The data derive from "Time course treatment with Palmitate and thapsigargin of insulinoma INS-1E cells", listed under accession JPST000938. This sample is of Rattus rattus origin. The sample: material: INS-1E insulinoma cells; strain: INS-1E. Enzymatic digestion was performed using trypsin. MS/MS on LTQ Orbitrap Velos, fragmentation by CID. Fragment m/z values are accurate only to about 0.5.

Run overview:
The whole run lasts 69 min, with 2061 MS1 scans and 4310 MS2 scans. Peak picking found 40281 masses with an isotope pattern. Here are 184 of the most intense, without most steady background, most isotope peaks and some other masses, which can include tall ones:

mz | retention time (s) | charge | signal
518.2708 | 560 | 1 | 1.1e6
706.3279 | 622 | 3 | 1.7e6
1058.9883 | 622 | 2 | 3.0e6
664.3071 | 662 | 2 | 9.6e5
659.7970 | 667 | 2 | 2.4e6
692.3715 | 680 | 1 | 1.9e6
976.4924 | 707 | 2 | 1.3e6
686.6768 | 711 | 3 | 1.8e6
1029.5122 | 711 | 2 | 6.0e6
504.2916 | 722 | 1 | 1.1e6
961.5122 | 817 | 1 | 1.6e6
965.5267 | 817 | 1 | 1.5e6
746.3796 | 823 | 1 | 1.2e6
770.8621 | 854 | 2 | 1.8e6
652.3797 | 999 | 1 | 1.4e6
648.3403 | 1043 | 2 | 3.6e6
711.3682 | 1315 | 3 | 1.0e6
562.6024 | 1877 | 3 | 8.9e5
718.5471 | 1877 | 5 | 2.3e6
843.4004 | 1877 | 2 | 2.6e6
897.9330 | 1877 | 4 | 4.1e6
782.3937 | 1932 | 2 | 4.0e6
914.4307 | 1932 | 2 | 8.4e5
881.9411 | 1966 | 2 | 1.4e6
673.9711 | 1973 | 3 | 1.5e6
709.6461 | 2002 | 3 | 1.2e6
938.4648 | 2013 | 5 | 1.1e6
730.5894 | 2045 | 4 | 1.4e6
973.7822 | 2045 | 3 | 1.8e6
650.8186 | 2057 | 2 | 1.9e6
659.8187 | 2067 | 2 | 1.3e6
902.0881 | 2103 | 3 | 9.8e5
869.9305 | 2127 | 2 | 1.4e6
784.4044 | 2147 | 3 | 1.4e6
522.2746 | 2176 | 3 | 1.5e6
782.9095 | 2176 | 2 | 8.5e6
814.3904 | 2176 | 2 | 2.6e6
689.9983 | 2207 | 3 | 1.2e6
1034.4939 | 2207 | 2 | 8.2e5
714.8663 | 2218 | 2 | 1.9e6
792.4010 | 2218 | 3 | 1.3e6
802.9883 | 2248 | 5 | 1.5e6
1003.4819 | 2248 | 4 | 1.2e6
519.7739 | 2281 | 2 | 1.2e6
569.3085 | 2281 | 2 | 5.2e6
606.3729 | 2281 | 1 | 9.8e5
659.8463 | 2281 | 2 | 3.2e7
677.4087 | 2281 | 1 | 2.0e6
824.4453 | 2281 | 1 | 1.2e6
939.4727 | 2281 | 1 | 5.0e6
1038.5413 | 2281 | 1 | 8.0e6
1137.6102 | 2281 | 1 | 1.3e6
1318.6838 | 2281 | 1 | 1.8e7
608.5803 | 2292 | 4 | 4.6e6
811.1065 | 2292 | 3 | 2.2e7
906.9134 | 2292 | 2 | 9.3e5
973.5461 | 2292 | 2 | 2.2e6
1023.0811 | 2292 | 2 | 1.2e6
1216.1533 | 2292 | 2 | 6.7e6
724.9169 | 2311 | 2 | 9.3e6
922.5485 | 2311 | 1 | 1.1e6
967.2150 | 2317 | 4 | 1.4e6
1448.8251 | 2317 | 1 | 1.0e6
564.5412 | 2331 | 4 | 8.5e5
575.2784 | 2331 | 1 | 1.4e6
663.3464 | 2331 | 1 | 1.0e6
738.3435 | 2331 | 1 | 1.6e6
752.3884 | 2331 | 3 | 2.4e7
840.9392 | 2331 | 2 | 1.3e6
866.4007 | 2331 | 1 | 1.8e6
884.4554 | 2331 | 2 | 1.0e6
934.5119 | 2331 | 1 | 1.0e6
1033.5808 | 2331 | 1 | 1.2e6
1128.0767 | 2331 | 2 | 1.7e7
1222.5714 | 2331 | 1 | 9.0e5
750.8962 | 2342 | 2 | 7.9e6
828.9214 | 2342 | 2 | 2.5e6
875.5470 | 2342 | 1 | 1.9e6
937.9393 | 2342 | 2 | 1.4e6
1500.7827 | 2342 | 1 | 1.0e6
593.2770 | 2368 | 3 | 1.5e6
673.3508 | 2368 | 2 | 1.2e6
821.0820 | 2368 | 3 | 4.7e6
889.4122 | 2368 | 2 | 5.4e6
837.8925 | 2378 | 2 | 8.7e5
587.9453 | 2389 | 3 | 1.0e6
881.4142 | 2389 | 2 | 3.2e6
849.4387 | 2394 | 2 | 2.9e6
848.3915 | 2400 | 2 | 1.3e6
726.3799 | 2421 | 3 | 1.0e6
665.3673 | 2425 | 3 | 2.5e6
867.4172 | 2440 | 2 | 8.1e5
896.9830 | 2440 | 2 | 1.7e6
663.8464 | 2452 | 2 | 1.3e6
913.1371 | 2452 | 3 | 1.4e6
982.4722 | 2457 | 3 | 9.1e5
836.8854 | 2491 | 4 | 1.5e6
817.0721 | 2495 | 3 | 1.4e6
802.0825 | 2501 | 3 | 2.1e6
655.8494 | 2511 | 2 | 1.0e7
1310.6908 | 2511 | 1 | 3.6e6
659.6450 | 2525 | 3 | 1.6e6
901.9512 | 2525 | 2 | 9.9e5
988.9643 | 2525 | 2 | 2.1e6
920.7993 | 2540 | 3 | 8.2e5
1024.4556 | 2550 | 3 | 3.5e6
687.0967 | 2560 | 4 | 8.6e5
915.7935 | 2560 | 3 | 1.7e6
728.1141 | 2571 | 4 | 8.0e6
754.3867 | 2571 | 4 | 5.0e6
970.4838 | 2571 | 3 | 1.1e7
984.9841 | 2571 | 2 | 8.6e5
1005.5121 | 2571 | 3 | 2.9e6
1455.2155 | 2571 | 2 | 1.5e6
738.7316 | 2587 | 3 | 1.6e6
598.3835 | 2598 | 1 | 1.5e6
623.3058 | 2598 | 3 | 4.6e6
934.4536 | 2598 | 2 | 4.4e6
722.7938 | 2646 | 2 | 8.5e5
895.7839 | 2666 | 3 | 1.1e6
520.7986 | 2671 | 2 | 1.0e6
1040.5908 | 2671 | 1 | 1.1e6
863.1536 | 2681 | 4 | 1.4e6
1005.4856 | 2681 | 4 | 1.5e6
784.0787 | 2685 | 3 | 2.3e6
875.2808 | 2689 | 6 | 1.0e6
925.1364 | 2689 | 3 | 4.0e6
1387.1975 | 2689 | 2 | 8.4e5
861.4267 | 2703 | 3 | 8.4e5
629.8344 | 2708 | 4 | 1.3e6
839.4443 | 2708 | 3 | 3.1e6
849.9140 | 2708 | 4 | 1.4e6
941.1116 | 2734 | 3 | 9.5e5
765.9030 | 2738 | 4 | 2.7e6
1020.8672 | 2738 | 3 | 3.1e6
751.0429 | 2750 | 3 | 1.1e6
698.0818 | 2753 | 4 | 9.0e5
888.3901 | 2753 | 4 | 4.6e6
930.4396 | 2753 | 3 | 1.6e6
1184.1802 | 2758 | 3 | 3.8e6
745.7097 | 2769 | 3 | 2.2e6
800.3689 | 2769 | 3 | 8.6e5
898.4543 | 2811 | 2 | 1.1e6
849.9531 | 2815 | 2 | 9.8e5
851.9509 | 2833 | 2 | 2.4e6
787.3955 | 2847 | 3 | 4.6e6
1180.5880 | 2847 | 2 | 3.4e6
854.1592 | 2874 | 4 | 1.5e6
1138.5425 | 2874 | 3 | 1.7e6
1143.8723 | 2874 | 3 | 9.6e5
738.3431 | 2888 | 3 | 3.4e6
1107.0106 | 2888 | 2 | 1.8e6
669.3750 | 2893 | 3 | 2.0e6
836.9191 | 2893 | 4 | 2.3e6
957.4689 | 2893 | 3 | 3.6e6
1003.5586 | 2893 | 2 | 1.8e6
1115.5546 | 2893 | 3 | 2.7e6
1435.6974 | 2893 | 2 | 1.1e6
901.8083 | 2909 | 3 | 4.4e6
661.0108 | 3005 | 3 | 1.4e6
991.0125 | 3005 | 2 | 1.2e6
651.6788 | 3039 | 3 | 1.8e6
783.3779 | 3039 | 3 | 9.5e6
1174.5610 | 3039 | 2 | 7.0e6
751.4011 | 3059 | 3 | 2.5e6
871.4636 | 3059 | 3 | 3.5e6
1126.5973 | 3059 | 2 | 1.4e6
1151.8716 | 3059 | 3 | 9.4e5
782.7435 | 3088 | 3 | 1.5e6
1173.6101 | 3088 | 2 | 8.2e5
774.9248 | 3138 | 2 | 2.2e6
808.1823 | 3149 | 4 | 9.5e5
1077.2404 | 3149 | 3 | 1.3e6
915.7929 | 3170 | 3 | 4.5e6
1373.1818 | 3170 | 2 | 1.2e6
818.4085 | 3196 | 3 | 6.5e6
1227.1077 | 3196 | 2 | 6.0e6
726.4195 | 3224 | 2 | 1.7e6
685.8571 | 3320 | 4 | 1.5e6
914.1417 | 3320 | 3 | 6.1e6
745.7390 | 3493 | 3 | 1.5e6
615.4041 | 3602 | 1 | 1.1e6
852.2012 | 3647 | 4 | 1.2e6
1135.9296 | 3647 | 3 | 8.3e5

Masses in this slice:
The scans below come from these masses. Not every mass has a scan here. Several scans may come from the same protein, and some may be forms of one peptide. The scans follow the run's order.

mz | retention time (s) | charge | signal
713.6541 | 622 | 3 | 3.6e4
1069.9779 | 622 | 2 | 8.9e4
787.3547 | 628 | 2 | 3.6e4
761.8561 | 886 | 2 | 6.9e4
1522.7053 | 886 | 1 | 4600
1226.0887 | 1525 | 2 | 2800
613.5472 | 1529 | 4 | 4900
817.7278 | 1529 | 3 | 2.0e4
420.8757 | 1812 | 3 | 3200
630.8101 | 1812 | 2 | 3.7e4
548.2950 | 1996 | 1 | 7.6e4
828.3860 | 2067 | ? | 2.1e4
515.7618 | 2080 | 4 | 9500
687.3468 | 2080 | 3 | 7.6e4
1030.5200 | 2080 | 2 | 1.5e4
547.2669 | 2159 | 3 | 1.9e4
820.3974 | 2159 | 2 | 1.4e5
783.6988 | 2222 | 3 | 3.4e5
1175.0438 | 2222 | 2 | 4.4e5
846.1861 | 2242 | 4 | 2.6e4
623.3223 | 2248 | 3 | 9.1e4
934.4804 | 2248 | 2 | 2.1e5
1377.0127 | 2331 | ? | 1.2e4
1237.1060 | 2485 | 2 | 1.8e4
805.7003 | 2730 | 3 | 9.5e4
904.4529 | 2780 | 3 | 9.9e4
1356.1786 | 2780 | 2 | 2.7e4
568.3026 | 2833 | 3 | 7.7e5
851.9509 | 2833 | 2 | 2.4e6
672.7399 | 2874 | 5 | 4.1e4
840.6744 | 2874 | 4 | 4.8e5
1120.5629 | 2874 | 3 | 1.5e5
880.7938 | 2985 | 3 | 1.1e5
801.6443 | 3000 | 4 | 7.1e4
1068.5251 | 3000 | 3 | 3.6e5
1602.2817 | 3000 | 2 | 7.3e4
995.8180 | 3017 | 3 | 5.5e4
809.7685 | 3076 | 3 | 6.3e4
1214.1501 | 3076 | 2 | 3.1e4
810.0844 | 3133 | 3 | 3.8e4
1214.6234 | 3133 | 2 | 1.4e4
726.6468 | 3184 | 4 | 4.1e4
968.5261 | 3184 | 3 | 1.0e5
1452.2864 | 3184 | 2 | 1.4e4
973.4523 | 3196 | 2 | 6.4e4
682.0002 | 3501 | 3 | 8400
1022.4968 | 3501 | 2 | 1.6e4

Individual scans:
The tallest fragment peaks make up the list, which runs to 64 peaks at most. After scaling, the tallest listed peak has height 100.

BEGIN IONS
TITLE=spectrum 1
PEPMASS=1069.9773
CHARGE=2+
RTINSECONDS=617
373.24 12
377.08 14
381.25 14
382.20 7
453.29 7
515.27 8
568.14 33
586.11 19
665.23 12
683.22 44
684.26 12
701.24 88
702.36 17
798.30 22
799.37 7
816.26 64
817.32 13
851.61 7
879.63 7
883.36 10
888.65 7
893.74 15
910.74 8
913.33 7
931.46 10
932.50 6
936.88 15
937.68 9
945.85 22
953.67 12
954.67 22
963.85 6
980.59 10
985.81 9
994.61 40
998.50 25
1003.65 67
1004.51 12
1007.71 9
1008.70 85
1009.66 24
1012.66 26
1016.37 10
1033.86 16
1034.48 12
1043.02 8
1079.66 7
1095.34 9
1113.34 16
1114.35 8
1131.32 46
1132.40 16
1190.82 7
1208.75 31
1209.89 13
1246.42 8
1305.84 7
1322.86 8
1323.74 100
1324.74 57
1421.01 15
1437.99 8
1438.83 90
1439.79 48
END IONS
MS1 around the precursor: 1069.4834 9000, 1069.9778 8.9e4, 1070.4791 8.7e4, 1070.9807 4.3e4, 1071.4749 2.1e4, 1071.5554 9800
Match: [iTRAQ8plex]-K[iTRAQ8plex]RDAEDDGEEDDD with a sodium ion in place of a proton (+21.982 Da) (unlocalised)
Confidence: probable, 90%
From: Acidic leucine-rich nuclear phosphoprotein 32 family member E (Anp32e, Q5XIE0, Rattus norvegicus)
Ion assignments: 1323.74 (b6) | 1438.83 (b7) | 701.24 (y6) | 1008.70 (b3) | 1003.65 (b12++) | 816.26 (y7) | 1324.74 (b6 M+1) | 1439.79 (b7 M+1) | 1131.32 (y10) | 1208.75 (b5) | 1009.66 (b3 M+1) | 798.30 (y7-H2O) | 702.36 (y6 M+1) | 1113.34 (y10-H2O) | 1132.40 (y10 M+1) | 893.74 (b2) | 1209.89 (b5 M+1) | 817.32 (y7 M+1) | 980.59 (a3) | 1246.42 (y11) | 1114.35 (y10-H2O M+1) | 515.27 (y4) | 1079.66 (b4) | 1305.84 (b6-H2O) | 799.37 (y7-H2O M+1) | 1190.82 (b5-H2O) | 913.33 (y8-H2O) | 888.65 (b10++)

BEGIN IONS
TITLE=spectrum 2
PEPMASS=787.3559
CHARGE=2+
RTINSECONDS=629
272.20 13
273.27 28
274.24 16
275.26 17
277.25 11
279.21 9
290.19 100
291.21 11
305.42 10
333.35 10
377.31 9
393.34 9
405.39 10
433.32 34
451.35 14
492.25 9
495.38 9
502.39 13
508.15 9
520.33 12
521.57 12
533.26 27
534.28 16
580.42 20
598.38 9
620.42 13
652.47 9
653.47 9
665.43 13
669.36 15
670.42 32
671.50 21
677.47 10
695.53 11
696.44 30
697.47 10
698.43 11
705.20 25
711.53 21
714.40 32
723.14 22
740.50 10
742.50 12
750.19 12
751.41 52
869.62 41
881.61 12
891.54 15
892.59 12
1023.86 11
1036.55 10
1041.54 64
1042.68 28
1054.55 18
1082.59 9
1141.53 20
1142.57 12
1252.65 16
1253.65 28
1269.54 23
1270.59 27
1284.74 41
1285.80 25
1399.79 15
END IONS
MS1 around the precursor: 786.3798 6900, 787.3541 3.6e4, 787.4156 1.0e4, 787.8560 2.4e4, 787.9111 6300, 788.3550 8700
Match: [iTRAQ8plex]-QSYGEGDQDDR
Confidence: secure, 99%
From: Actin-binding LIM protein 2 (Ablim2, Q6KC51, Rattus norvegicus)
Ion assignments: 290.19 (y2) | 1041.54 (b7) | 1284.74 (b9) | 869.62 (b5) | 433.32 (b1) | 1042.68 (b7 M+1) | 533.26 (y4) | 705.20 (y6) | 1285.80 (b9 M+1) | 1141.53 (y10) | 1054.55 (y9) | 1399.79 (b10) | 891.54 (y8) | 272.20 (y2-H2O) | 665.43 (b3-H2O) | 502.39 (b2-H2O) | 1142.57 (y10 M+1) | 520.33 (b2) | 405.39 (a1 or y3) | 740.50 (b4)

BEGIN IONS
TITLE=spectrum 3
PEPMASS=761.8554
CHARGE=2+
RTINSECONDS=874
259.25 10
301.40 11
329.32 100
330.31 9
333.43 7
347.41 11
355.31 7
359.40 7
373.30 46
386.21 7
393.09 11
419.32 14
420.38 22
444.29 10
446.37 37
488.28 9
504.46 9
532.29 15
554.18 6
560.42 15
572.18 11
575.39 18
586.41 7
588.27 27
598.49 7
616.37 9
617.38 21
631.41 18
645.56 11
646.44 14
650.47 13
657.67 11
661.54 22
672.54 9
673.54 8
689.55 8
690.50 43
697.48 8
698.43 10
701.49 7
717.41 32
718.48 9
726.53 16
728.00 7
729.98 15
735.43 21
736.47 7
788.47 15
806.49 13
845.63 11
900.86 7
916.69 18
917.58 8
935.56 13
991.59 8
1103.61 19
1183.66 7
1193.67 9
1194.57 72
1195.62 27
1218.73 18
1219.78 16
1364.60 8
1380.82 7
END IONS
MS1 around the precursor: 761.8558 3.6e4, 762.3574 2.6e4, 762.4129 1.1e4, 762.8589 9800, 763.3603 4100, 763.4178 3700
Match: [iTRAQ8plex]-DGE[Dehydrated]EAGAYDGPR
Confidence: probable, 85%
Next best: other [outside chance, 15%]
From: Protein disulfide-isomerase A3 (Pdia3, P11598, Rattus norvegicus)
Ion assignments: 329.32 (y3) | 1194.57 (b9) | 717.41 (b4) | 1195.62 (b9 M+1) | 588.27 (b3) | 420.38 (b1) | 735.43 (y7) | 1103.61 (y11) | 788.47 (b5) | 560.42 (a3) | 935.56 (y9) | 806.49 (y8) | 845.63 (b6) | 444.29 (y4) | 718.48 (b4 M+1) | 359.40 (y7-H2O++) | 736.47 (y7 M+1)

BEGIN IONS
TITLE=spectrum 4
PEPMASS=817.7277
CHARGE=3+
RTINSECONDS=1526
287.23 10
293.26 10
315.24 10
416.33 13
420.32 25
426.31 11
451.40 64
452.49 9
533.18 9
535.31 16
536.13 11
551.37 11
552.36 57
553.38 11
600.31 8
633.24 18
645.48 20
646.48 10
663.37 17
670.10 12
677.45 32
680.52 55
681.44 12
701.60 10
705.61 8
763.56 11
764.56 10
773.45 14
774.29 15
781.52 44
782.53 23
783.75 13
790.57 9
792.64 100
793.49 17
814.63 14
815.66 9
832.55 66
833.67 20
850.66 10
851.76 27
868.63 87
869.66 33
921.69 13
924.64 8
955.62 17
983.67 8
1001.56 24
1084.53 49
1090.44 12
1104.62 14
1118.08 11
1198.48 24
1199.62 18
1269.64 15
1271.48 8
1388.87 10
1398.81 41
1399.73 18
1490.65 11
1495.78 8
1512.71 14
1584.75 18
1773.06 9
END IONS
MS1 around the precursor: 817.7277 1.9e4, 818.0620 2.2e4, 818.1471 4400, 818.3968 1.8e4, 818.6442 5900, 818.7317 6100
Match: [iTRAQ8plex]-DEQDYENAENASTQTK[iTRAQ8plex]
Confidence: secure, 99%
From: G kinase anchoring protein 1 (Gkap1, A0A8L2RA95, Rattus norvegicus)
Ion assignments: 792.64 (b11++) | 868.63 (y5) | 451.40 (y1) | 552.36 (y2) | 680.52 (y3) | 1084.53 (b6) | 781.52 (y4) | 1398.81 (b9) | 869.66 (y5 M+1) | 677.45 (b3) | 420.32 (b1) | 1198.48 (b7) | 782.53 (y4 M+1) | 1399.73 (b9 M+1) | 1199.62 (b7 M+1) | 955.62 (b5) | 1269.64 (b8) | 1512.71 (b10) | 921.69 (y6-H2O) | 681.44 (y3 M+1) | 763.56 (y4-H2O) | 553.38 (y2 M+1) | 850.66 (y5-H2O) | 452.49 (y1 M+1)

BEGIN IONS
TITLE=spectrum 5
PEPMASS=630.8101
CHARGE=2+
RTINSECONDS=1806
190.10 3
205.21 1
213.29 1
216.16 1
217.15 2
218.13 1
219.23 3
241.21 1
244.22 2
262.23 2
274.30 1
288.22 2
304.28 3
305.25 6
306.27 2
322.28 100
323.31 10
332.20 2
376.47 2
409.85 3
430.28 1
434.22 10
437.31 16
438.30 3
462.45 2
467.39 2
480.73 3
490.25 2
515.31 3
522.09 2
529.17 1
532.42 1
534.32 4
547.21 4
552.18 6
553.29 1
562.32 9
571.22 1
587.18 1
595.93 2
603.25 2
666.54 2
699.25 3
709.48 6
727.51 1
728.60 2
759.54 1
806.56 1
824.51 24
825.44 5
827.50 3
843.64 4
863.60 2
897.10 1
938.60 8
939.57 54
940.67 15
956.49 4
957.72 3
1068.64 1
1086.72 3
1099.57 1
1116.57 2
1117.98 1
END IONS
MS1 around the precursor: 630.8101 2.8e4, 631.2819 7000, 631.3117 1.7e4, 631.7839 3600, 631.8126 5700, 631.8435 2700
Match: [iTRAQ8plex]-EQFN[Deamidated]DFR
Confidence: secure, 99%
From: Reticulocalbin-1 (Rcn1, D3ZUB0, Rattus norvegicus)
Ion assignments: 322.28 (y2) | 939.57 (b5) | 824.51 (b4) | 437.31 (y3) | 940.67 (b5 M+1) | 434.22 (b1) | 562.32 (b2) | 552.18 (y4) | 305.25 (y2-NH3) | 709.48 (b3) | 825.44 (b4 M+1) | 304.28 (y2-H2O) | 827.50 (y6) | 438.30 (y3 M+1) | 699.25 (y5) | 1086.72 (b6) | 553.29 (y4 M+1)

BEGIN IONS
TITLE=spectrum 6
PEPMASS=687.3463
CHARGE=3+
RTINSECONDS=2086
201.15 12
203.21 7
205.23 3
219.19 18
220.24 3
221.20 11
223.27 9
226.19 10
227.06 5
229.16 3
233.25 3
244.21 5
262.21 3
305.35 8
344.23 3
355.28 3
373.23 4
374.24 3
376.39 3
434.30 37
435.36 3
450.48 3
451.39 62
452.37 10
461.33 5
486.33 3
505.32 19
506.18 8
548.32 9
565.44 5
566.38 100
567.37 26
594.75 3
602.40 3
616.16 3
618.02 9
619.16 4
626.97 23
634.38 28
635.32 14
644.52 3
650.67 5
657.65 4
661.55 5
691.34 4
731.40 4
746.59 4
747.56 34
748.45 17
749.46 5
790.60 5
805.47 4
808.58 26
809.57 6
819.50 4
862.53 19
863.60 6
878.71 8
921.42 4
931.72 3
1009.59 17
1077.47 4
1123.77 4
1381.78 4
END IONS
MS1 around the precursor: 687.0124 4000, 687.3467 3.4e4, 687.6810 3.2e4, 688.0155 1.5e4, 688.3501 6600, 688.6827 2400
Match: [iTRAQ8plex]-EAELDM[Oxidation]NEELDK[iTRAQ8plex]
Confidence: secure, 99%
From: Platelet-activating factor acetylhydrolase IB subunit alpha (Pafah1b1, P63004, Rattus norvegicus)
Ion assignments: 566.38 (y2) | 451.39 (y1) | 434.30 (b1) | 747.56 (b4) | 634.38 (b3) | 567.37 (y2 M+1) | 808.58 (y4) | 626.97 (b8++) | 505.32 (b2 or b6++) | 862.53 (b5) | 1009.59 (b6) | 748.45 (b4 M+1) | 635.32 (b3 M+1) | 452.37 (y1 M+1) | 226.19 (y1++) | 548.32 (y2-H2O) | 618.02 (b8-H2O++) | 809.57 (y4 M+1) | 863.60 (b5 M+1) | 790.60 (y4-H2O) | 661.55 (y3-H2O) | 1381.78 (b9) | 691.34 (b9++) | 435.36 (b1 M+1)

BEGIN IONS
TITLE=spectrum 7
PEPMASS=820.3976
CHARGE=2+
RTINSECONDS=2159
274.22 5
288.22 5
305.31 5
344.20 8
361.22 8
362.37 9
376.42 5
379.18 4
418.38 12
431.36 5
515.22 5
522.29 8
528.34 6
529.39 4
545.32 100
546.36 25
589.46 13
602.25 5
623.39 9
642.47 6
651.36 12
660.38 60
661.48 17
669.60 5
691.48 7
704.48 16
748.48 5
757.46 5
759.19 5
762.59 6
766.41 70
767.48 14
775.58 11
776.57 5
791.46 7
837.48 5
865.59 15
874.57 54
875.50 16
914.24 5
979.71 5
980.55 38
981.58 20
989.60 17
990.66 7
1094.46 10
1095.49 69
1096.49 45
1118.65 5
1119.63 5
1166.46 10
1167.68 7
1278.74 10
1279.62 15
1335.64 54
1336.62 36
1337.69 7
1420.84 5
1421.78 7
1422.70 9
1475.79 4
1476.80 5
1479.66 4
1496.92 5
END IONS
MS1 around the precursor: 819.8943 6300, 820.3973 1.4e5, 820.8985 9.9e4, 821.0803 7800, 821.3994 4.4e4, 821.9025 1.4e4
Match: [iTRAQ8plex]-GC[Carbamidomethyl]EDVDDALSVR
Confidence: secure, 99%
From: DIS3-like exonuclease 1 (Dis3l, Q5U2P0, Rattus norvegicus)
Ion assignments: 545.32 (y5) | 766.41 (b4) | 1095.49 (b7) | 660.38 (y6) | 874.57 (y8) | 1096.49 (b7 M+1) | 980.55 (b6) | 546.36 (y5 M+1) | 981.58 (b6 M+1) | 989.60 (y9) | 661.48 (y6 M+1) | 875.50 (y8 M+1) | 865.59 (b5) | 1279.62 (b9) | 767.48 (b4 M+1) | 651.36 (b3) | 775.58 (y7) | 1278.74 (y11) | 1166.46 (b8) | 362.37 (b1) | 623.39 (a3) | 522.29 (b2) | 361.22 (y3) | 344.20 (y3-NH3) | 990.66 (y9 M+1) | 642.47 (y6-H2O) | 528.34 (y5-NH3) | 757.46 (y7-H2O) | 1118.65 (y10) | 776.57 (y7 M+1) | 748.48 (b4-H2O) | 837.48 (a5) | 274.22 (y2)

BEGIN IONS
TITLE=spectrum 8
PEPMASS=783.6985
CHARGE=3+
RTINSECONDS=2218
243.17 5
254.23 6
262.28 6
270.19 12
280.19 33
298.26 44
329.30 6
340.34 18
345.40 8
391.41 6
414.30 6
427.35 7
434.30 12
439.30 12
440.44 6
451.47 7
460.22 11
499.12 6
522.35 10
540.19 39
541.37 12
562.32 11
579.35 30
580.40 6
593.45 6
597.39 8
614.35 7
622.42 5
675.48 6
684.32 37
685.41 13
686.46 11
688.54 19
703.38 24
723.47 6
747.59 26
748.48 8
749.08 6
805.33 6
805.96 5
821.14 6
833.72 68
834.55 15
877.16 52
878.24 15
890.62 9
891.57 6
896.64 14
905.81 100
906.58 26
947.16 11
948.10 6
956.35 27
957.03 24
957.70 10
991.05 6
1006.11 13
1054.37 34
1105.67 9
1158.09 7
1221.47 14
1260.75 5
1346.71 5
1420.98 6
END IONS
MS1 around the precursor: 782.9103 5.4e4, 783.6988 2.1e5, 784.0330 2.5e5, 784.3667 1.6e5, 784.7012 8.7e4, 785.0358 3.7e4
Match: [Acetyl]-AEPVTGSGDPAFSPVASDSGM[Oxidation]RR
Confidence: probable, 90%
From: Scaffold attachment factor B2 (Safb2, A0A8I6AJV7, Rattus norvegicus)
Ion assignments: 905.81 (y18++) | 833.72 (y16++) | 877.16 (y17++) | 540.19 (b5) | 684.32 (b7) | 1054.37 (y21++) | 956.35 (y19++) | 747.59 (y14++) | 703.38 (y21+++) | 340.34 (b3) | 896.64 (y18-H2O++) | 685.41 (b7 M+1) | 541.37 (b5 M+1) | 439.30 (b4) | 460.22 (y3-H2O) | 947.16 (y19-H2O++) | 522.35 (b5-H2O) | 597.39 (b6) | 723.47 (b8-H2O) | 622.42 (y5) | 243.17 (b2)

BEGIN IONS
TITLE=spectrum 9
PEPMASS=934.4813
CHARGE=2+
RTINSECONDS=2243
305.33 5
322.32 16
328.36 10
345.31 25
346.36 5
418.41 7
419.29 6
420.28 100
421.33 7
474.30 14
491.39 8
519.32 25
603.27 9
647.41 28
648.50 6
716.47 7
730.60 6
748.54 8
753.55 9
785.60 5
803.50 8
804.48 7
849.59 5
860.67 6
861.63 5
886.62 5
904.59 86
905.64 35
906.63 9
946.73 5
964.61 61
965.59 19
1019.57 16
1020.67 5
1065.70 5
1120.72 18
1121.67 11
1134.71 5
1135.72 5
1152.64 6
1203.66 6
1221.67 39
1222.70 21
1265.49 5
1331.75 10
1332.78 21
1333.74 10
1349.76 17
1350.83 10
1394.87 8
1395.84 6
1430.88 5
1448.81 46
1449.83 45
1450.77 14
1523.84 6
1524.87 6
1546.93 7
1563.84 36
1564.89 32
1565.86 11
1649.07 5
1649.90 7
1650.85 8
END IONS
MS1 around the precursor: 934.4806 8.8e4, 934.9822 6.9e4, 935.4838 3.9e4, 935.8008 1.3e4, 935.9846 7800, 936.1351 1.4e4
Match: [iTRAQ8plex]-DVQTTDTSIEELGR
Confidence: secure, 99%
From: Stomatin-like protein 2, mitochondrial (Stoml2, Q4FZT0, Rattus norvegicus)
Ion assignments: 420.28 (b1) | 904.59 (y8) | 964.61 (b6) | 1448.81 (y13) | 1449.83 (y13 M+1) | 1221.67 (y11) | 905.64 (y8 M+1) | 647.41 (b3) | 345.31 (y3) | 519.32 (b2) | 1332.78 (y12-NH3) | 1222.70 (y11 M+1) | 965.59 (b6 M+1) | 1120.72 (y10) | 1349.76 (y12) | 1019.57 (y9) | 474.30 (y4) | 1121.67 (y10 M+1) | 1350.83 (y12 M+1) | 328.36 (y3-NH3) | 1331.75 (y12-H2O) | 1333.74 (y12-NH3 M+1) | 603.27 (y5) | 748.54 (b4) | 803.50 (y7) | 491.39 (a2) | 1394.87 (b10) | 421.33 (b1 M+1) | 716.47 (y6) | 1395.84 (b10 M+1) | 1523.84 (b11) | 1152.64 (b8) | 1524.87 (b11 M+1) | 1203.66 (y11-H2O) | 730.60 (b4-H2O) | 648.50 (b3 M+1) | 1065.70 (b7) | 785.60 (y7-H2O) | 886.62 (y8-H2O) | 1020.67 (y9 M+1) | 1134.71 (b8-H2O) | 849.59 (b5) | 1430.88 (y13-H2O)

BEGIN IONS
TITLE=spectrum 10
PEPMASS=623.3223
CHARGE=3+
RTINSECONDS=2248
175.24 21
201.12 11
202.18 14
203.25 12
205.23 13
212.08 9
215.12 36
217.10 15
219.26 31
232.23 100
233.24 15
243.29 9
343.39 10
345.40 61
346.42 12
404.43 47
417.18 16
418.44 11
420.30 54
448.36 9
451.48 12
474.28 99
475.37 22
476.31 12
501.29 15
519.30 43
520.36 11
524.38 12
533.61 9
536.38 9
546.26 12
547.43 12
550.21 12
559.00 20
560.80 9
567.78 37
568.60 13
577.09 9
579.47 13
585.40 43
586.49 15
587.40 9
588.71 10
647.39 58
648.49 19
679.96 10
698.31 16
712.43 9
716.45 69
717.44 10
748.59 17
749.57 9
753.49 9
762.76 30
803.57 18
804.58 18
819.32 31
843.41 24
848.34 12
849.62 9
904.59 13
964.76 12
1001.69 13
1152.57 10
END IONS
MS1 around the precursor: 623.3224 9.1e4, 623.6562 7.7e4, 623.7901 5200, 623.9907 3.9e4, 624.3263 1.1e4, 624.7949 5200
Same neutral mass as scan 9, at another charge and at about the same time. The peaks in common include that scan's b4, b5, b8, y3, y4, y6, y7 and y8.
Match: [iTRAQ8plex]-DVQTTDTSIEELGR
Confidence: secure, 99%
From: Stomatin-like protein 2, mitochondrial (Stoml2, Q4FZT0, Rattus norvegicus)
Ion assignments: 232.23 (y2) | 474.28 (y4) | 716.45 (y6) | 345.40 (y3) | 647.39 (b3) | 420.30 (b1) | 519.30 (b2) | 567.78 (b8-H2O++) | 819.32 (b12++) | 762.76 (b11++) | 475.37 (y4 M+1) | 175.24 (y1) | 648.49 (b3 M+1) | 803.57 (y7) | 748.59 (b4) | 698.31 (b10++ or y6-H2O) | 501.29 (b2-H2O or y9-H2O++) | 904.59 (y8) | 524.38 (b7-H2O++) | 520.36 (b2 M+1) | 1152.57 (b8) | 717.44 (y6 M+1) | 577.09 (b8++) | 753.49 (b11-H2O++) | 560.80 (y10++) | 849.62 (b5) | 749.57 (b4 M+1) | 533.61 (b7++)

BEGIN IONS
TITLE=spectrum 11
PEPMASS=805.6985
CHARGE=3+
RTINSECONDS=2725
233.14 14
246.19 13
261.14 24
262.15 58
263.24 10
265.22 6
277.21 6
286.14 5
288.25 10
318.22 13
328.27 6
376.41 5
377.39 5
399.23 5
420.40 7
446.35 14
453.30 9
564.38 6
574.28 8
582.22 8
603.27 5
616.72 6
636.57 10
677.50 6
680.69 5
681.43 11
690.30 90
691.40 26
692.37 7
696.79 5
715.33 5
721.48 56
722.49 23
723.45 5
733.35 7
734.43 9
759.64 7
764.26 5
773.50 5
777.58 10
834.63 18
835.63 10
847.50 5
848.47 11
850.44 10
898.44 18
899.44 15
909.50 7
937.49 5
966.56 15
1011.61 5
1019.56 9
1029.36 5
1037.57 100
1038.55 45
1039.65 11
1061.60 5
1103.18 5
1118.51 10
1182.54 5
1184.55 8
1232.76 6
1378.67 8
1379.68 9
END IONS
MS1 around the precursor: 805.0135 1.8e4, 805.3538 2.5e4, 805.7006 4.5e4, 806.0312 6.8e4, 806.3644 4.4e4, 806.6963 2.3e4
Match: [iTRAQ8plex]-DFNLDGAPYGYTP[Oxidation]FC[Carbamidomethyl]DSR
Confidence: favoured, 70%
Next best: other [outside chance, 30%]
From: UDP-glucose:glycoprotein glucosyltransferase 1 (Uggt1, Q9JLA3, Rattus norvegicus), if the peptide is right
Ion assignments: 1037.57 (b7) | 262.15 (y2) | 1038.55 (b7 M+1) | 898.44 (y7) | 966.56 (b6) | 681.43 (b3) | 1118.51 (y9) | 1019.56 (b7-H2O) | 1378.67 (y11) | 420.40 (b1) | 909.50 (b5) | 759.64 (b11++) | 1061.60 (y8) | 399.23 (y6++)

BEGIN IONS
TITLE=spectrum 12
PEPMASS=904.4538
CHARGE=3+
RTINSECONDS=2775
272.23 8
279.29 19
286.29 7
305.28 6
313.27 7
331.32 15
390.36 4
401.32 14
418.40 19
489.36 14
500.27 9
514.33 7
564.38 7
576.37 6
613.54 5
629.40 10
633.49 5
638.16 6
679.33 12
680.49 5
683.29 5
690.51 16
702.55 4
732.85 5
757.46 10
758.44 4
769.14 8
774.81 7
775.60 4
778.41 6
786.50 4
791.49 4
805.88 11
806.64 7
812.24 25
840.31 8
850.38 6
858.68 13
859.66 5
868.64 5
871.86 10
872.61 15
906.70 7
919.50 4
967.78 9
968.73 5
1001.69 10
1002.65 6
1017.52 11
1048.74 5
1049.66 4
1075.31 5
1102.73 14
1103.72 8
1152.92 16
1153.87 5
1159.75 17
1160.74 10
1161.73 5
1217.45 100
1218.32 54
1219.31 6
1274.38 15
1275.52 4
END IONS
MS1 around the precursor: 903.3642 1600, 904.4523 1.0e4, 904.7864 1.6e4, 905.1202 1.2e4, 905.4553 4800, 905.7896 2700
Match: [iTRAQ8plex]-LASGGPVDTGPEYQQEVDRELF
Confidence: secure, 99%
From: ATP synthase peripheral stalk subunit F6, mitochondrial (Atp5pf, P21571, Rattus norvegicus)
Ion assignments: 1217.45 (b20++) | 418.40 (b1) | 279.29 (y2) | 1159.75 (b10) | 690.51 (b5) | 1152.92 (b19++) | 489.36 (b2) | 1102.73 (b9) | 858.68 (a7) | 679.33 (y5) | 1001.69 (b8) | 1160.74 (b10 M+1) | 967.78 (b16++) | 1103.72 (b9 M+1) | 564.38 (y4) | 778.41 (y6) | 576.37 (b3) | 633.49 (b4) | 868.64 (b7-H2O) | 680.49 (y5 M+1)

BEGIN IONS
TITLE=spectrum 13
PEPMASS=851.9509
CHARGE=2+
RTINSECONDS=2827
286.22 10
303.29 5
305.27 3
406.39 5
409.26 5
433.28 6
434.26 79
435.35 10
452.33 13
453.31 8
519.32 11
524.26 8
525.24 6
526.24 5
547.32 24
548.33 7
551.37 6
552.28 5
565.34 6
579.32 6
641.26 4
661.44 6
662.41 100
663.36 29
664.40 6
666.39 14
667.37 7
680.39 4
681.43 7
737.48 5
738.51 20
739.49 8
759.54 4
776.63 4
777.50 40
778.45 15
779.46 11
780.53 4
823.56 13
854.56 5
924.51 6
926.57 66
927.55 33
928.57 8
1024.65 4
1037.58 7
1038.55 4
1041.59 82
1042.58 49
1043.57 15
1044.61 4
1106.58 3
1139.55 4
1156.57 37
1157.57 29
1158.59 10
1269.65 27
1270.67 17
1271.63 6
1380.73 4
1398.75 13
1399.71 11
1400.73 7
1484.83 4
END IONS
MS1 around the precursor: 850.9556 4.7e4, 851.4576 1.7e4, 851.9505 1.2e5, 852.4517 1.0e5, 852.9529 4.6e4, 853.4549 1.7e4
Match: [iTRAQ8plex]-ELN[Deamidated]DFISYLQR
Confidence: secure, 99%
From: Protein disulfide-isomerase A3 (Pdia3, P11598, Rattus norvegicus)
Ion assignments: 662.41 (b3) | 1041.59 (y8) | 434.26 (b1) | 926.57 (y7) | 1042.58 (y8 M+1) | 777.50 (b4) | 1156.57 (y9) | 927.55 (y7 M+1) | 1157.57 (y9 M+1) | 663.36 (b3 M+1) | 1269.65 (y10) | 547.32 (b2) | 778.45 (b4 M+1) | 666.39 (y5) | 779.46 (y6) | 519.32 (a2) | 435.35 (b1 M+1) | 286.22 (y2-NH3) | 1037.58 (b6) | 1400.73 (b9) | 667.37 (y5 M+1) | 548.33 (b2 M+1) | 579.32 (y4) | 924.51 (b5) | 303.29 (y2) | 406.39 (a1) | 1139.55 (y9-NH3) | 759.54 (b4-H2O) | 1038.55 (b6 M+1) | 780.53 (y6 M+1) | 1106.58 (b7-H2O)

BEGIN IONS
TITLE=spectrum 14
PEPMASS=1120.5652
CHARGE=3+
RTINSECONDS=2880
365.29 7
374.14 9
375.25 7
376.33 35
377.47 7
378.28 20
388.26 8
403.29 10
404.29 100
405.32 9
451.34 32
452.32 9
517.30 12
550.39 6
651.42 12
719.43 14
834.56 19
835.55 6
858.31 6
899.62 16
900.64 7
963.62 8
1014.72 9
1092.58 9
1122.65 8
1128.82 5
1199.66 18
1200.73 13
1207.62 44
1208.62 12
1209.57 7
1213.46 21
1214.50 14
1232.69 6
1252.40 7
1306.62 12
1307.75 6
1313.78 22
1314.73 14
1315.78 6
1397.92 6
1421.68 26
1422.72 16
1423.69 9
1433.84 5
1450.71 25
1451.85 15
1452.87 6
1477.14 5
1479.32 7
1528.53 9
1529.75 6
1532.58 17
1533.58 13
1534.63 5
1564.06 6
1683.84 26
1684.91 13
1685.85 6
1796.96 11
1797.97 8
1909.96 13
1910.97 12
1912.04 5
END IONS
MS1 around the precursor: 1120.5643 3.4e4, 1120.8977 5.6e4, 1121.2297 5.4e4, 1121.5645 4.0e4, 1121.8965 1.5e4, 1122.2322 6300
Match: [iTRAQ8plex]-VLSDDEEDVDFDIIHNANDTFTVK[iTRAQ8plex]
Confidence: secure, 99%
From: Filamin B (Flnb, A0A0G2JXT8, Rattus norvegicus)
Ion assignments: 404.29 (b1) | 1207.62 (b8) | 376.33 (a1) | 451.34 (y1) | 1421.68 (b10) | 1683.84 (b12) | 1450.71 (y10) | 1313.78 (y9) | 834.56 (b5) | 1199.66 (y8) | 1422.72 (b10 M+1) | 899.62 (y5) | 1451.85 (y10 M+1) | 1314.73 (y9 M+1) | 719.43 (b4) | 1684.91 (b12 M+1) | 1909.96 (b14) | 1200.73 (y8 M+1) | 1306.62 (b9) | 1208.62 (b8 M+1) | 1910.97 (b14 M+1) | 517.30 (b2) | 651.42 (y3) | 1796.96 (b13) | 1014.72 (y6) | 405.32 (b1 M+1) | 1092.58 (b7) | 452.32 (y1 M+1) | 963.62 (b6) | 1797.97 (b13 M+1) | 900.64 (y5 M+1) | 550.39 (y2) | 835.55 (b5 M+1) | 1307.75 (b9 M+1) | 1564.06 (y11) | 1128.82 (y7) | 1433.84 (y10-NH3)

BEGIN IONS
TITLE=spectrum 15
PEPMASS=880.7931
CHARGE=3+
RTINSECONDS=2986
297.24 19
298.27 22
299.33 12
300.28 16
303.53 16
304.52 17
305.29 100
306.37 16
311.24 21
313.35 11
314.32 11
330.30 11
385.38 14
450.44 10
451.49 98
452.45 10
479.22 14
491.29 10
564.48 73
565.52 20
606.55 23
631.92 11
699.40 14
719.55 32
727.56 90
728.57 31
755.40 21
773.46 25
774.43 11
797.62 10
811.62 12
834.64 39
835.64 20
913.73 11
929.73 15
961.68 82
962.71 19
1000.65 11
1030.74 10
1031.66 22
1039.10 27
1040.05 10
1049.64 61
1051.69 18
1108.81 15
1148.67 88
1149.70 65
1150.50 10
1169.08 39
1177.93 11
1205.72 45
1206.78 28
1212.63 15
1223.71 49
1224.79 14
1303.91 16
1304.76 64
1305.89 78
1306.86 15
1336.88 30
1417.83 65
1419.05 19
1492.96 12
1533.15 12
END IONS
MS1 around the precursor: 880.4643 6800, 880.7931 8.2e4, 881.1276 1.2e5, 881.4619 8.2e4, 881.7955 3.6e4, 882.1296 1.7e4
Match: [iTRAQ8plex]-GEDLDSQVGVIDFSM[Oxidation]YLK[iTRAQ8plex]
Confidence: secure, 99%
From: RUN and FYVE domain containing 3 (Rufy3, A0A8I6ARF6, Rattus norvegicus)
Ion assignments: 451.49 (y1) | 727.56 (y3) | 1148.67 (b8) | 961.68 (y5) | 564.48 (y2) | 1149.70 (b8 M+1) | 1417.83 (b11) | 1304.76 (b10) | 1049.64 (b7) | 1223.71 (y7) | 1205.72 (b9) | 834.64 (b5) | 719.55 (b4) | 728.57 (y3 M+1) | 1336.88 (y8) | 1206.78 (b9 M+1) | 1039.10 (b16++) | 606.55 (b3) | 1031.66 (b7-H2O) | 565.52 (y2 M+1) | 835.64 (b5 M+1) | 962.71 (y5 M+1) | 1108.81 (y6) | 1224.79 (y7 M+1) | 1492.96 (y10) | 452.45 (y1 M+1) | 491.29 (b2)

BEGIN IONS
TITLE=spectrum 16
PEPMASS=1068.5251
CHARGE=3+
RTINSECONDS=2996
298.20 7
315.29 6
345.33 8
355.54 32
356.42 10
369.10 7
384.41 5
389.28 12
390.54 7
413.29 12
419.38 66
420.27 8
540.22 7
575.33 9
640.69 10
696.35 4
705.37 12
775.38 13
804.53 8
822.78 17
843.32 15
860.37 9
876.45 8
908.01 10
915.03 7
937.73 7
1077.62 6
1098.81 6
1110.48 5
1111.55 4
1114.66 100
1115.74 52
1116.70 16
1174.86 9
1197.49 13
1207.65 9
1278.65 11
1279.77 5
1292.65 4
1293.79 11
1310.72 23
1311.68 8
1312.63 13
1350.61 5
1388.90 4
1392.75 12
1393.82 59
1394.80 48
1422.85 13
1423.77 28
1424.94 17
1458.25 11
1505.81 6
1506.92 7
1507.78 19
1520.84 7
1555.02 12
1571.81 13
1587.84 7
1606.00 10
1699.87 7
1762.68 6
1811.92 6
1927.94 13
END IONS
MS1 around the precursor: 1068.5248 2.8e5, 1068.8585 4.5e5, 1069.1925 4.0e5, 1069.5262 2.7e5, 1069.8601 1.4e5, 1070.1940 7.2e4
Match: [iTRAQ8plex]-DTEM[Oxidation]GQQSLLFQIDYPEIAEGVM[Oxidation]PR
Confidence: secure, 99%
From: Splicing factor 3A subunit 2 (Sf3a2, Q6AXT8, Rattus norvegicus)
Ion assignments: 1114.66 (y10) | 419.38 (y3) | 1115.74 (y10 M+1) | 1423.77 (b10) | 1310.72 (b9) | 1424.94 (b10 M+1) | 1197.49 (b8) | 775.38 (y7) | 1392.75 (y12 or y24++) | 575.33 (y5) | 1311.68 (b9 M+1) | 1811.92 (b13) | 1505.81 (y13) | 1110.48 (b7) | 1292.65 (b9-H2O) | 1111.55 (b7 M+1)

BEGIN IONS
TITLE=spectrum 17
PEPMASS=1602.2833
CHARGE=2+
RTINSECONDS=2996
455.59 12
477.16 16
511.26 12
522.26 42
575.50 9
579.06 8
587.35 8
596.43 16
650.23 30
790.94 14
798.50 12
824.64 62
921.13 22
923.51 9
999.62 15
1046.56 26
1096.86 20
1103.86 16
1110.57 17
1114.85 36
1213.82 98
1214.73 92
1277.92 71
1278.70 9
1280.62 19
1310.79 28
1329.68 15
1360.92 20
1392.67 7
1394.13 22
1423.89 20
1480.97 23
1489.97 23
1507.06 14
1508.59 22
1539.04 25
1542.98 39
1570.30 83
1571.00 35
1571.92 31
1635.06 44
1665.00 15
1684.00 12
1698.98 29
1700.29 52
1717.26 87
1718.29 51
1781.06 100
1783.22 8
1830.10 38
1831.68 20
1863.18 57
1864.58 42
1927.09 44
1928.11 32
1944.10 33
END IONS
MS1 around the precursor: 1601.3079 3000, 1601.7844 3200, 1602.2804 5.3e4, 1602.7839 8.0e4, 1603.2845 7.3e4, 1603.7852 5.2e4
Same neutral mass as scan 16, at another charge and at about the same time. Shared peaks include scan 16's b7, b9, b10, y5 and y10.
Match: [iTRAQ8plex]-DTEM[Oxidation]GQQSLLFQIDYPEIAEGVM[Oxidation]PR
Confidence: probable, 90%
From: Splicing factor 3A subunit 2 (Sf3a2, Q6AXT8, Rattus norvegicus)
Ion assignments: 1781.06 (y15) | 1277.92 (y11 or y22++) | 1927.09 (b14) | 1542.98 (a11) | 1114.85 (y10) | 1571.00 (b11) | 1928.11 (b14 M+1) | 1571.92 (b11 M+1) | 650.23 (b3) | 1698.98 (b12) | 1310.79 (b9) | 1423.89 (b10) | 1110.57 (b7) | 999.62 (y9-H2O) | 575.50 (y5)

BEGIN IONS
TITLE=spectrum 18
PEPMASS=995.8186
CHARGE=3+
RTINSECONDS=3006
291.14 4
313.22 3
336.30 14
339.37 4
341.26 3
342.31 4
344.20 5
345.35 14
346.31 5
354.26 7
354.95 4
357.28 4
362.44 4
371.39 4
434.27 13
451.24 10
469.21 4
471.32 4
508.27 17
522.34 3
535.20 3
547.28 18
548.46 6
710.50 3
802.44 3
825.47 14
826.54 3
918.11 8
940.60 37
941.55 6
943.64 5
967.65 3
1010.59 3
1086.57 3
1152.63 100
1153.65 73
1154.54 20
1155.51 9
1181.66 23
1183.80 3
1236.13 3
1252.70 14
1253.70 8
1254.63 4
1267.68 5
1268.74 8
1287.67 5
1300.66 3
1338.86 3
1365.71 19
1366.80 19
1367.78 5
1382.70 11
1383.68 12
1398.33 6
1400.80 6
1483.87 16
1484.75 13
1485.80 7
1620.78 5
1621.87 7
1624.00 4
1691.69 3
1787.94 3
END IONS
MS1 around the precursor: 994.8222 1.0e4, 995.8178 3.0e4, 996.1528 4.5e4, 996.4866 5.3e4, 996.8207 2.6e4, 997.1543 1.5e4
Match: [iTRAQ8plex]-EIYDDLQALHTDDPLTW[Dioxidation]DYVAR
Confidence: favoured, 80%
Next best: other [outside chance, 20%]
From: UTP6 small subunit processome component (Utp6, F1M805, Rattus norvegicus), if the peptide is right
Ion assignments: 1152.63 (y9) | 1153.65 (y9 M+1) | 940.60 (b5) | 1181.66 (b7) | 1366.80 (b9 M+1) | 1365.71 (b9) | 547.28 (b2) | 508.27 (y4) | 1483.87 (y12) | 825.47 (b4) | 1252.70 (b8) | 345.35 (y3) | 1484.75 (y12 M+1) | 434.27 (b1) | 1383.68 (y11 M+1) | 1382.70 (y11) | 1253.70 (b8 M+1) | 941.55 (b5 M+1) | 548.46 (b2 M+1) | 1620.78 (y13) | 1267.68 (y10) | 710.50 (b3) | 826.54 (b4 M+1) | 1787.94 (y15-NH3)

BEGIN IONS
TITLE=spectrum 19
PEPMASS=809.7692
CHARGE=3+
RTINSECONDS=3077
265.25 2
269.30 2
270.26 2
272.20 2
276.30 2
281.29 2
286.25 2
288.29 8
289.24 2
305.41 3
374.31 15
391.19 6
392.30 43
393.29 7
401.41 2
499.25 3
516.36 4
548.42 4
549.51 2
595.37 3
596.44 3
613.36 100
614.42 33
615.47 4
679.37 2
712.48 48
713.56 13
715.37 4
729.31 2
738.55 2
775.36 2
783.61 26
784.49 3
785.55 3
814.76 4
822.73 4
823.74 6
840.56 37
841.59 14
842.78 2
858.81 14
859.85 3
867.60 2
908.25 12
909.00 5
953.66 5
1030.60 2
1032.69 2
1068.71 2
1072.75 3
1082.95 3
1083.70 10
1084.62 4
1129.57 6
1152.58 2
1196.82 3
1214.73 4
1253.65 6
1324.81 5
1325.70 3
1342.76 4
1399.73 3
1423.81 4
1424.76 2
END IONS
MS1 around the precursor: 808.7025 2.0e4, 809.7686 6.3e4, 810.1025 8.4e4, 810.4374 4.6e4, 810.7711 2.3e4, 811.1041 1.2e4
Match: [iTRAQ8plex]-SPPEVSEVETDLGAVPDLLR
Confidence: secure, 99%
From: Rab3 GTPase-activating protein non-catalytic subunit (Rab3gap2, Q5U1Z0, Rattus norvegicus)
Ion assignments: 613.36 (y5) | 712.48 (y6) | 392.30 (b1) | 840.56 (y8) | 614.42 (y5 M+1) | 783.61 (y7) | 841.59 (y8 M+1) | 858.81 (b14++) | 713.56 (y6 M+1) | 908.25 (b15++) | 288.29 (y2) | 393.29 (b1 M+1) | 1129.57 (b8) | 953.66 (y9) | 715.37 (b4) | 516.36 (y4) | 785.55 (b12-H2O++) | 784.49 (y7 M+1) | 595.37 (y5-H2O) | 401.41 (y3) | 1030.60 (b7) | 1068.71 (y10)

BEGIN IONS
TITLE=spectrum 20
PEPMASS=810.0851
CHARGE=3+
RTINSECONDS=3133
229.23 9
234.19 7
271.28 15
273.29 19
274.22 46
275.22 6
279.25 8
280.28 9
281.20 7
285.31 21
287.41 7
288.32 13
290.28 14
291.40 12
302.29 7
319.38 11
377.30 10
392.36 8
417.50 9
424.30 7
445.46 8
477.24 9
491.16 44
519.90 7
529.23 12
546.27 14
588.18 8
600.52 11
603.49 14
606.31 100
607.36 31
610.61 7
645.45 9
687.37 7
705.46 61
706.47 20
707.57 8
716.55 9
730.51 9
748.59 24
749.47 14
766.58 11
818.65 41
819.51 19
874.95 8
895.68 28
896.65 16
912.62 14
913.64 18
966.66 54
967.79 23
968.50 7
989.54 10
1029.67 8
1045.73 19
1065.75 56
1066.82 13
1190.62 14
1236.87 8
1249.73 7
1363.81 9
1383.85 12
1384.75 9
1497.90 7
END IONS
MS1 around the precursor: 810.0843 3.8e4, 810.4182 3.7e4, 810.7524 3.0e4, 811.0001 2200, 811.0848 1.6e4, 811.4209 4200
Match: [iTRAQ8plex]-GDSALFAVNGFNILVDGGSDR
Confidence: secure, 99%
From: Microtubule-associated protein 1A (Map1a, P34926, Rattus norvegicus)
Ion assignments: 606.31 (y6) | 705.46 (y7) | 1065.75 (b8) | 966.66 (b7) | 491.16 (y5) | 818.65 (y8) | 607.36 (y6 M+1) | 895.68 (b6) | 748.59 (b5) | 967.79 (b7 M+1) | 706.47 (y7 M+1) | 1045.73 (y10) | 273.29 (y2-NH3) | 819.51 (y8 M+1) | 913.64 (y9-H2O) | 896.65 (b6 M+1) | 749.47 (b5 M+1) | 290.28 (y2) | 1066.82 (b8 M+1) | 1383.85 (b11) | 377.30 (y3) | 1384.75 (b11 M+1) | 1363.81 (y13) | 730.51 (b5-H2O) | 588.18 (y11-H2O++) | 1236.87 (b10) | 687.37 (y7-H2O) | 1497.90 (b12) | 1249.73 (y12)

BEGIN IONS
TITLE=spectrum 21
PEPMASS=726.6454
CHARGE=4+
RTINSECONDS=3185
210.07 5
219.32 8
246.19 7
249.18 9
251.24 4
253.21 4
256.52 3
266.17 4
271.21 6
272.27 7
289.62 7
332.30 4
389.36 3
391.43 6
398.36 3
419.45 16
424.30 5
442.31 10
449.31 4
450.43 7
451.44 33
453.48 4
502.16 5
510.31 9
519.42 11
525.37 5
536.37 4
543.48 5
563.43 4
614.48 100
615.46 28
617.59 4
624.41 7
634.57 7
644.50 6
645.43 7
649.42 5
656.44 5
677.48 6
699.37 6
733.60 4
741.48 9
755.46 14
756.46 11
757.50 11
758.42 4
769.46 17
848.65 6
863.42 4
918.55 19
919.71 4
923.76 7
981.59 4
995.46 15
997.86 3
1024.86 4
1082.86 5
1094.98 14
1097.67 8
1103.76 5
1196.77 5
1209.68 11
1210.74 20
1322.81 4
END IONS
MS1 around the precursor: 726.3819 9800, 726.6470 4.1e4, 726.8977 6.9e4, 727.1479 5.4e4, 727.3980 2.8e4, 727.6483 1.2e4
Match: [iTRAQ8plex]-TIDVDFVDINVGC[Carbamidomethyl]PIDLVYK[iTRAQ8plex]
Confidence: secure, 99%
From: tRNA-dihydrouridine(47) synthase [NAD(P)(+)]-like (Dus3l, Q3KRC5, Rattus norvegicus)
Ion assignments: 614.48 (y2) | 451.44 (y1) | 615.46 (y2 M+1) | 1209.68 (b8) | 519.42 (b2) | 634.57 (b3) | 656.44 (y8++) | 733.60 (b4) | 1322.81 (b9)

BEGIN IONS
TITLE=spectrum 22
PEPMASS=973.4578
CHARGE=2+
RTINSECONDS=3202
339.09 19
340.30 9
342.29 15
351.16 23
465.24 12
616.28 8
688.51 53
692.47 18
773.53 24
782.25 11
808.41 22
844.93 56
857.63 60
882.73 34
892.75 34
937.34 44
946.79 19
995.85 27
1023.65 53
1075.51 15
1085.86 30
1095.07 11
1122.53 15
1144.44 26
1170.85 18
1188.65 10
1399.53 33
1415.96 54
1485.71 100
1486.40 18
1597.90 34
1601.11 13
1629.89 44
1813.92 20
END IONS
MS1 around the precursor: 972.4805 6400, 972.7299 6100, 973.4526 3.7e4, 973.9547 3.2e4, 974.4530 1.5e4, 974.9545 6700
Match: no confident match

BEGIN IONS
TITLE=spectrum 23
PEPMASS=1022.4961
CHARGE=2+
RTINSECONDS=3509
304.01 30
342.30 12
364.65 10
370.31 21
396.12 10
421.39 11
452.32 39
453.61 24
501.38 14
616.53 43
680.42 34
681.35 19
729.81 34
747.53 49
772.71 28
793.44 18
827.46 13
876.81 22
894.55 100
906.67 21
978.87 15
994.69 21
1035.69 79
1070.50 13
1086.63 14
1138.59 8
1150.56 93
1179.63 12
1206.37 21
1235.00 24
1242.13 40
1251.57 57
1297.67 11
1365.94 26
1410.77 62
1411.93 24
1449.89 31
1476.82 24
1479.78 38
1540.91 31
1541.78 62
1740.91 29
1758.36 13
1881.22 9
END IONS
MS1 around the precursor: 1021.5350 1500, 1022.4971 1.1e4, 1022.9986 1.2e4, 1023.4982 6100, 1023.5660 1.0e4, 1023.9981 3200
Match: [iTRAQ8plex]-M[Oxidation]LDLLEDFLEHEGY
Confidence: secure, 99%
From: Chromodomain-helicase-DNA-binding protein 4 (Chd4, E9PU01, Rattus norvegicus)
Ion assignments: 894.55 (y7) | 1150.56 (b7) | 1035.69 (b6) | 1410.77 (b9) | 1251.57 (y10) | 747.53 (y6) | 452.32 (b1) | 1479.78 (y12) | 680.42 (b3) | 1411.93 (b9 M+1) | 906.67 (b5) | 681.35 (b3 M+1) | 793.44 (b4) | 1297.67 (b8) | 1138.59 (y9)

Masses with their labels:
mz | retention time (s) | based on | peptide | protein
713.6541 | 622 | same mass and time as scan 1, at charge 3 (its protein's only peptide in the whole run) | [iTRAQ8plex]-K[iTRAQ8plex]RDAEDDGEEDDD with a sodium ion in place of a proton (+21.982 Da); the site is not settled | Anp32e (rests on one peptide)
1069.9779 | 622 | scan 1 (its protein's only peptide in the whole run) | [iTRAQ8plex]-K[iTRAQ8plex]RDAEDDGEEDDD and a sodium ion in place of a proton (+21.982 Da), position not fixed by the fragments | Anp32e (rests on one peptide)
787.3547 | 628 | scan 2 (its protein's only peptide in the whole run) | [iTRAQ8plex]-QSYGEGDQDDR | Ablim2 (rests on one peptide)
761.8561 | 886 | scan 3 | [iTRAQ8plex]-DGE[Dehydrated]EAGAYDGPR | Pdia3
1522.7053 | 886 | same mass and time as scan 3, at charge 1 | [iTRAQ8plex]-DGE[Dehydrated]EAGAYDGPR | Pdia3
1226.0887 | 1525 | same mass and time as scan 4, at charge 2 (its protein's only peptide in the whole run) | [iTRAQ8plex]-DEQDYENAENASTQTK[iTRAQ8plex] | Gkap1 (rests on one peptide)
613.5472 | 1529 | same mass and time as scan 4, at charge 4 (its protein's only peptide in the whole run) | [iTRAQ8plex]-DEQDYENAENASTQTK[iTRAQ8plex] | Gkap1 (rests on one peptide)
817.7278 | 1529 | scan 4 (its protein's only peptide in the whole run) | [iTRAQ8plex]-DEQDYENAENASTQTK[iTRAQ8plex] | Gkap1 (rests on one peptide)
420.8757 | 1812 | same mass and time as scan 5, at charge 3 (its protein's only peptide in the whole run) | [iTRAQ8plex]-EQFN[Deamidated]DFR | Rcn1 (rests on one peptide)
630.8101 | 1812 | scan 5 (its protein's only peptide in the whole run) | [iTRAQ8plex]-EQFN[Deamidated]DFR | Rcn1 (rests on one peptide)
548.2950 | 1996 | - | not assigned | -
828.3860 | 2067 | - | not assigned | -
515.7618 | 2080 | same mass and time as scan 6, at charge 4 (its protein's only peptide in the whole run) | [iTRAQ8plex]-EAELDM[Oxidation]NEELDK[iTRAQ8plex] | Pafah1b1 (rests on one peptide)
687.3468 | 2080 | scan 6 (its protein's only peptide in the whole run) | [iTRAQ8plex]-EAELDM[Oxidation]NEELDK[iTRAQ8plex] | Pafah1b1 (rests on one peptide)
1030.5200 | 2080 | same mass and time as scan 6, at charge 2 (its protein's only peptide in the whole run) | [iTRAQ8plex]-EAELDM[Oxidation]NEELDK[iTRAQ8plex] | Pafah1b1 (rests on one peptide)
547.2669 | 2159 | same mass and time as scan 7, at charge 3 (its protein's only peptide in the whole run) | [iTRAQ8plex]-GC[Carbamidomethyl]EDVDDALSVR | Dis3l (rests on one peptide)
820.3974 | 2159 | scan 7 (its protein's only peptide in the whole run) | [iTRAQ8plex]-GC[Carbamidomethyl]EDVDDALSVR | Dis3l (rests on one peptide)
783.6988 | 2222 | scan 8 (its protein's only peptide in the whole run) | [Acetyl]-AEPVTGSGDPAFSPVASDSGM[Oxidation]RR | Safb2 (rests on one peptide)
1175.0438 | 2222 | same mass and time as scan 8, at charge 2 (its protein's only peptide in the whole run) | [Acetyl]-AEPVTGSGDPAFSPVASDSGM[Oxidation]RR | Safb2 (rests on one peptide)
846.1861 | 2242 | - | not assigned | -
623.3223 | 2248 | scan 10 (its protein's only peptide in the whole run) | [iTRAQ8plex]-DVQTTDTSIEELGR | Stoml2 (rests on one peptide)
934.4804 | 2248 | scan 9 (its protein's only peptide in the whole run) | [iTRAQ8plex]-DVQTTDTSIEELGR | Stoml2 (rests on one peptide)
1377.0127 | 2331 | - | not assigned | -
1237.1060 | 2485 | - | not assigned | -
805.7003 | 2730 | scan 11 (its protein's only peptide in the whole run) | [iTRAQ8plex]-DFNLDGAPYGYTP[Oxidation]FC[Carbamidomethyl]DSR (uncertain) | Uggt1, if the peptide is right (rests on one peptide)
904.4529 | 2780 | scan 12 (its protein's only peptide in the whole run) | [iTRAQ8plex]-LASGGPVDTGPEYQQEVDRELF | Atp5pf (rests on one peptide)
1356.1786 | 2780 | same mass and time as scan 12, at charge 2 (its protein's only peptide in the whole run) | [iTRAQ8plex]-LASGGPVDTGPEYQQEVDRELF | Atp5pf (rests on one peptide)
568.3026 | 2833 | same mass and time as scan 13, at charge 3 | [iTRAQ8plex]-ELN[Deamidated]DFISYLQR | Pdia3
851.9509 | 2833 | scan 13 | [iTRAQ8plex]-ELN[Deamidated]DFISYLQR | Pdia3
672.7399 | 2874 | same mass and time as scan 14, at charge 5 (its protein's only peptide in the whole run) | [iTRAQ8plex]-VLSDDEEDVDFDIIHNANDTFTVK[iTRAQ8plex] | Flnb (rests on one peptide)
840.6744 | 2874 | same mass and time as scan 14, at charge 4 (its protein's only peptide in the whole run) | [iTRAQ8plex]-VLSDDEEDVDFDIIHNANDTFTVK[iTRAQ8plex] | Flnb (rests on one peptide)
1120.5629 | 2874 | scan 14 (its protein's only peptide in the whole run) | [iTRAQ8plex]-VLSDDEEDVDFDIIHNANDTFTVK[iTRAQ8plex] | Flnb (rests on one peptide)
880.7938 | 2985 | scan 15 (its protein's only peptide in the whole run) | [iTRAQ8plex]-GEDLDSQVGVIDFSM[Oxidation]YLK[iTRAQ8plex] | Rufy3 (rests on one peptide)
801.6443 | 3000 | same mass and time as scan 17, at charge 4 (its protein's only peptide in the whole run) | [iTRAQ8plex]-DTEM[Oxidation]GQQSLLFQIDYPEIAEGVM[Oxidation]PR | Sf3a2 (rests on one peptide)
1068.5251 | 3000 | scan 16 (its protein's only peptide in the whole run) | [iTRAQ8plex]-DTEM[Oxidation]GQQSLLFQIDYPEIAEGVM[Oxidation]PR | Sf3a2 (rests on one peptide)
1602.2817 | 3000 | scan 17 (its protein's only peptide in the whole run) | [iTRAQ8plex]-DTEM[Oxidation]GQQSLLFQIDYPEIAEGVM[Oxidation]PR | Sf3a2 (rests on one peptide)
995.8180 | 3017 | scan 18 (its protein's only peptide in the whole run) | [iTRAQ8plex]-EIYDDLQALHTDDPLTW[Dioxidation]DYVAR (uncertain) | Utp6, if the peptide is right (rests on one peptide)
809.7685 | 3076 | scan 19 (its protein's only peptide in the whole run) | [iTRAQ8plex]-SPPEVSEVETDLGAVPDLLR | Rab3gap2 (rests on one peptide)
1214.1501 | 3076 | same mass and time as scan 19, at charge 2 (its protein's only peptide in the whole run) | [iTRAQ8plex]-SPPEVSEVETDLGAVPDLLR | Rab3gap2 (rests on one peptide)
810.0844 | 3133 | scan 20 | [iTRAQ8plex]-GDSALFAVNGFNILVDGGSDR | Map1a
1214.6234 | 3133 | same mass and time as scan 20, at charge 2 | [iTRAQ8plex]-GDSALFAVNGFNILVDGGSDR | Map1a
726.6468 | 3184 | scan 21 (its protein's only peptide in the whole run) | [iTRAQ8plex]-TIDVDFVDINVGC[Carbamidomethyl]PIDLVYK[iTRAQ8plex] | Dus3l (rests on one peptide)
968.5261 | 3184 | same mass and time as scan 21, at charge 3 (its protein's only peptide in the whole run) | [iTRAQ8plex]-TIDVDFVDINVGC[Carbamidomethyl]PIDLVYK[iTRAQ8plex] | Dus3l (rests on one peptide)
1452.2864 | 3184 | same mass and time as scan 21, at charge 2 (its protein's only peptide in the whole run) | [iTRAQ8plex]-TIDVDFVDINVGC[Carbamidomethyl]PIDLVYK[iTRAQ8plex] | Dus3l (rests on one peptide)
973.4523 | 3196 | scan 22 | not assigned | -
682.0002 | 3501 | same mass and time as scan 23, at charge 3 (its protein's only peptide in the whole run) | [iTRAQ8plex]-M[Oxidation]LDLLEDFLEHEGY | Chd4 (rests on one peptide)
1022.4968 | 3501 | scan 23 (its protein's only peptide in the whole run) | [iTRAQ8plex]-M[Oxidation]LDLLEDFLEHEGY | Chd4 (rests on one peptide)

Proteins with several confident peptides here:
- Scans 3 and 13: 2 peptides of Protein disulfide-isomerase A3 (Pdia3, P11598, Rattus norvegicus). These scans cover residues 108-119 and 472-482 of its 505 residues.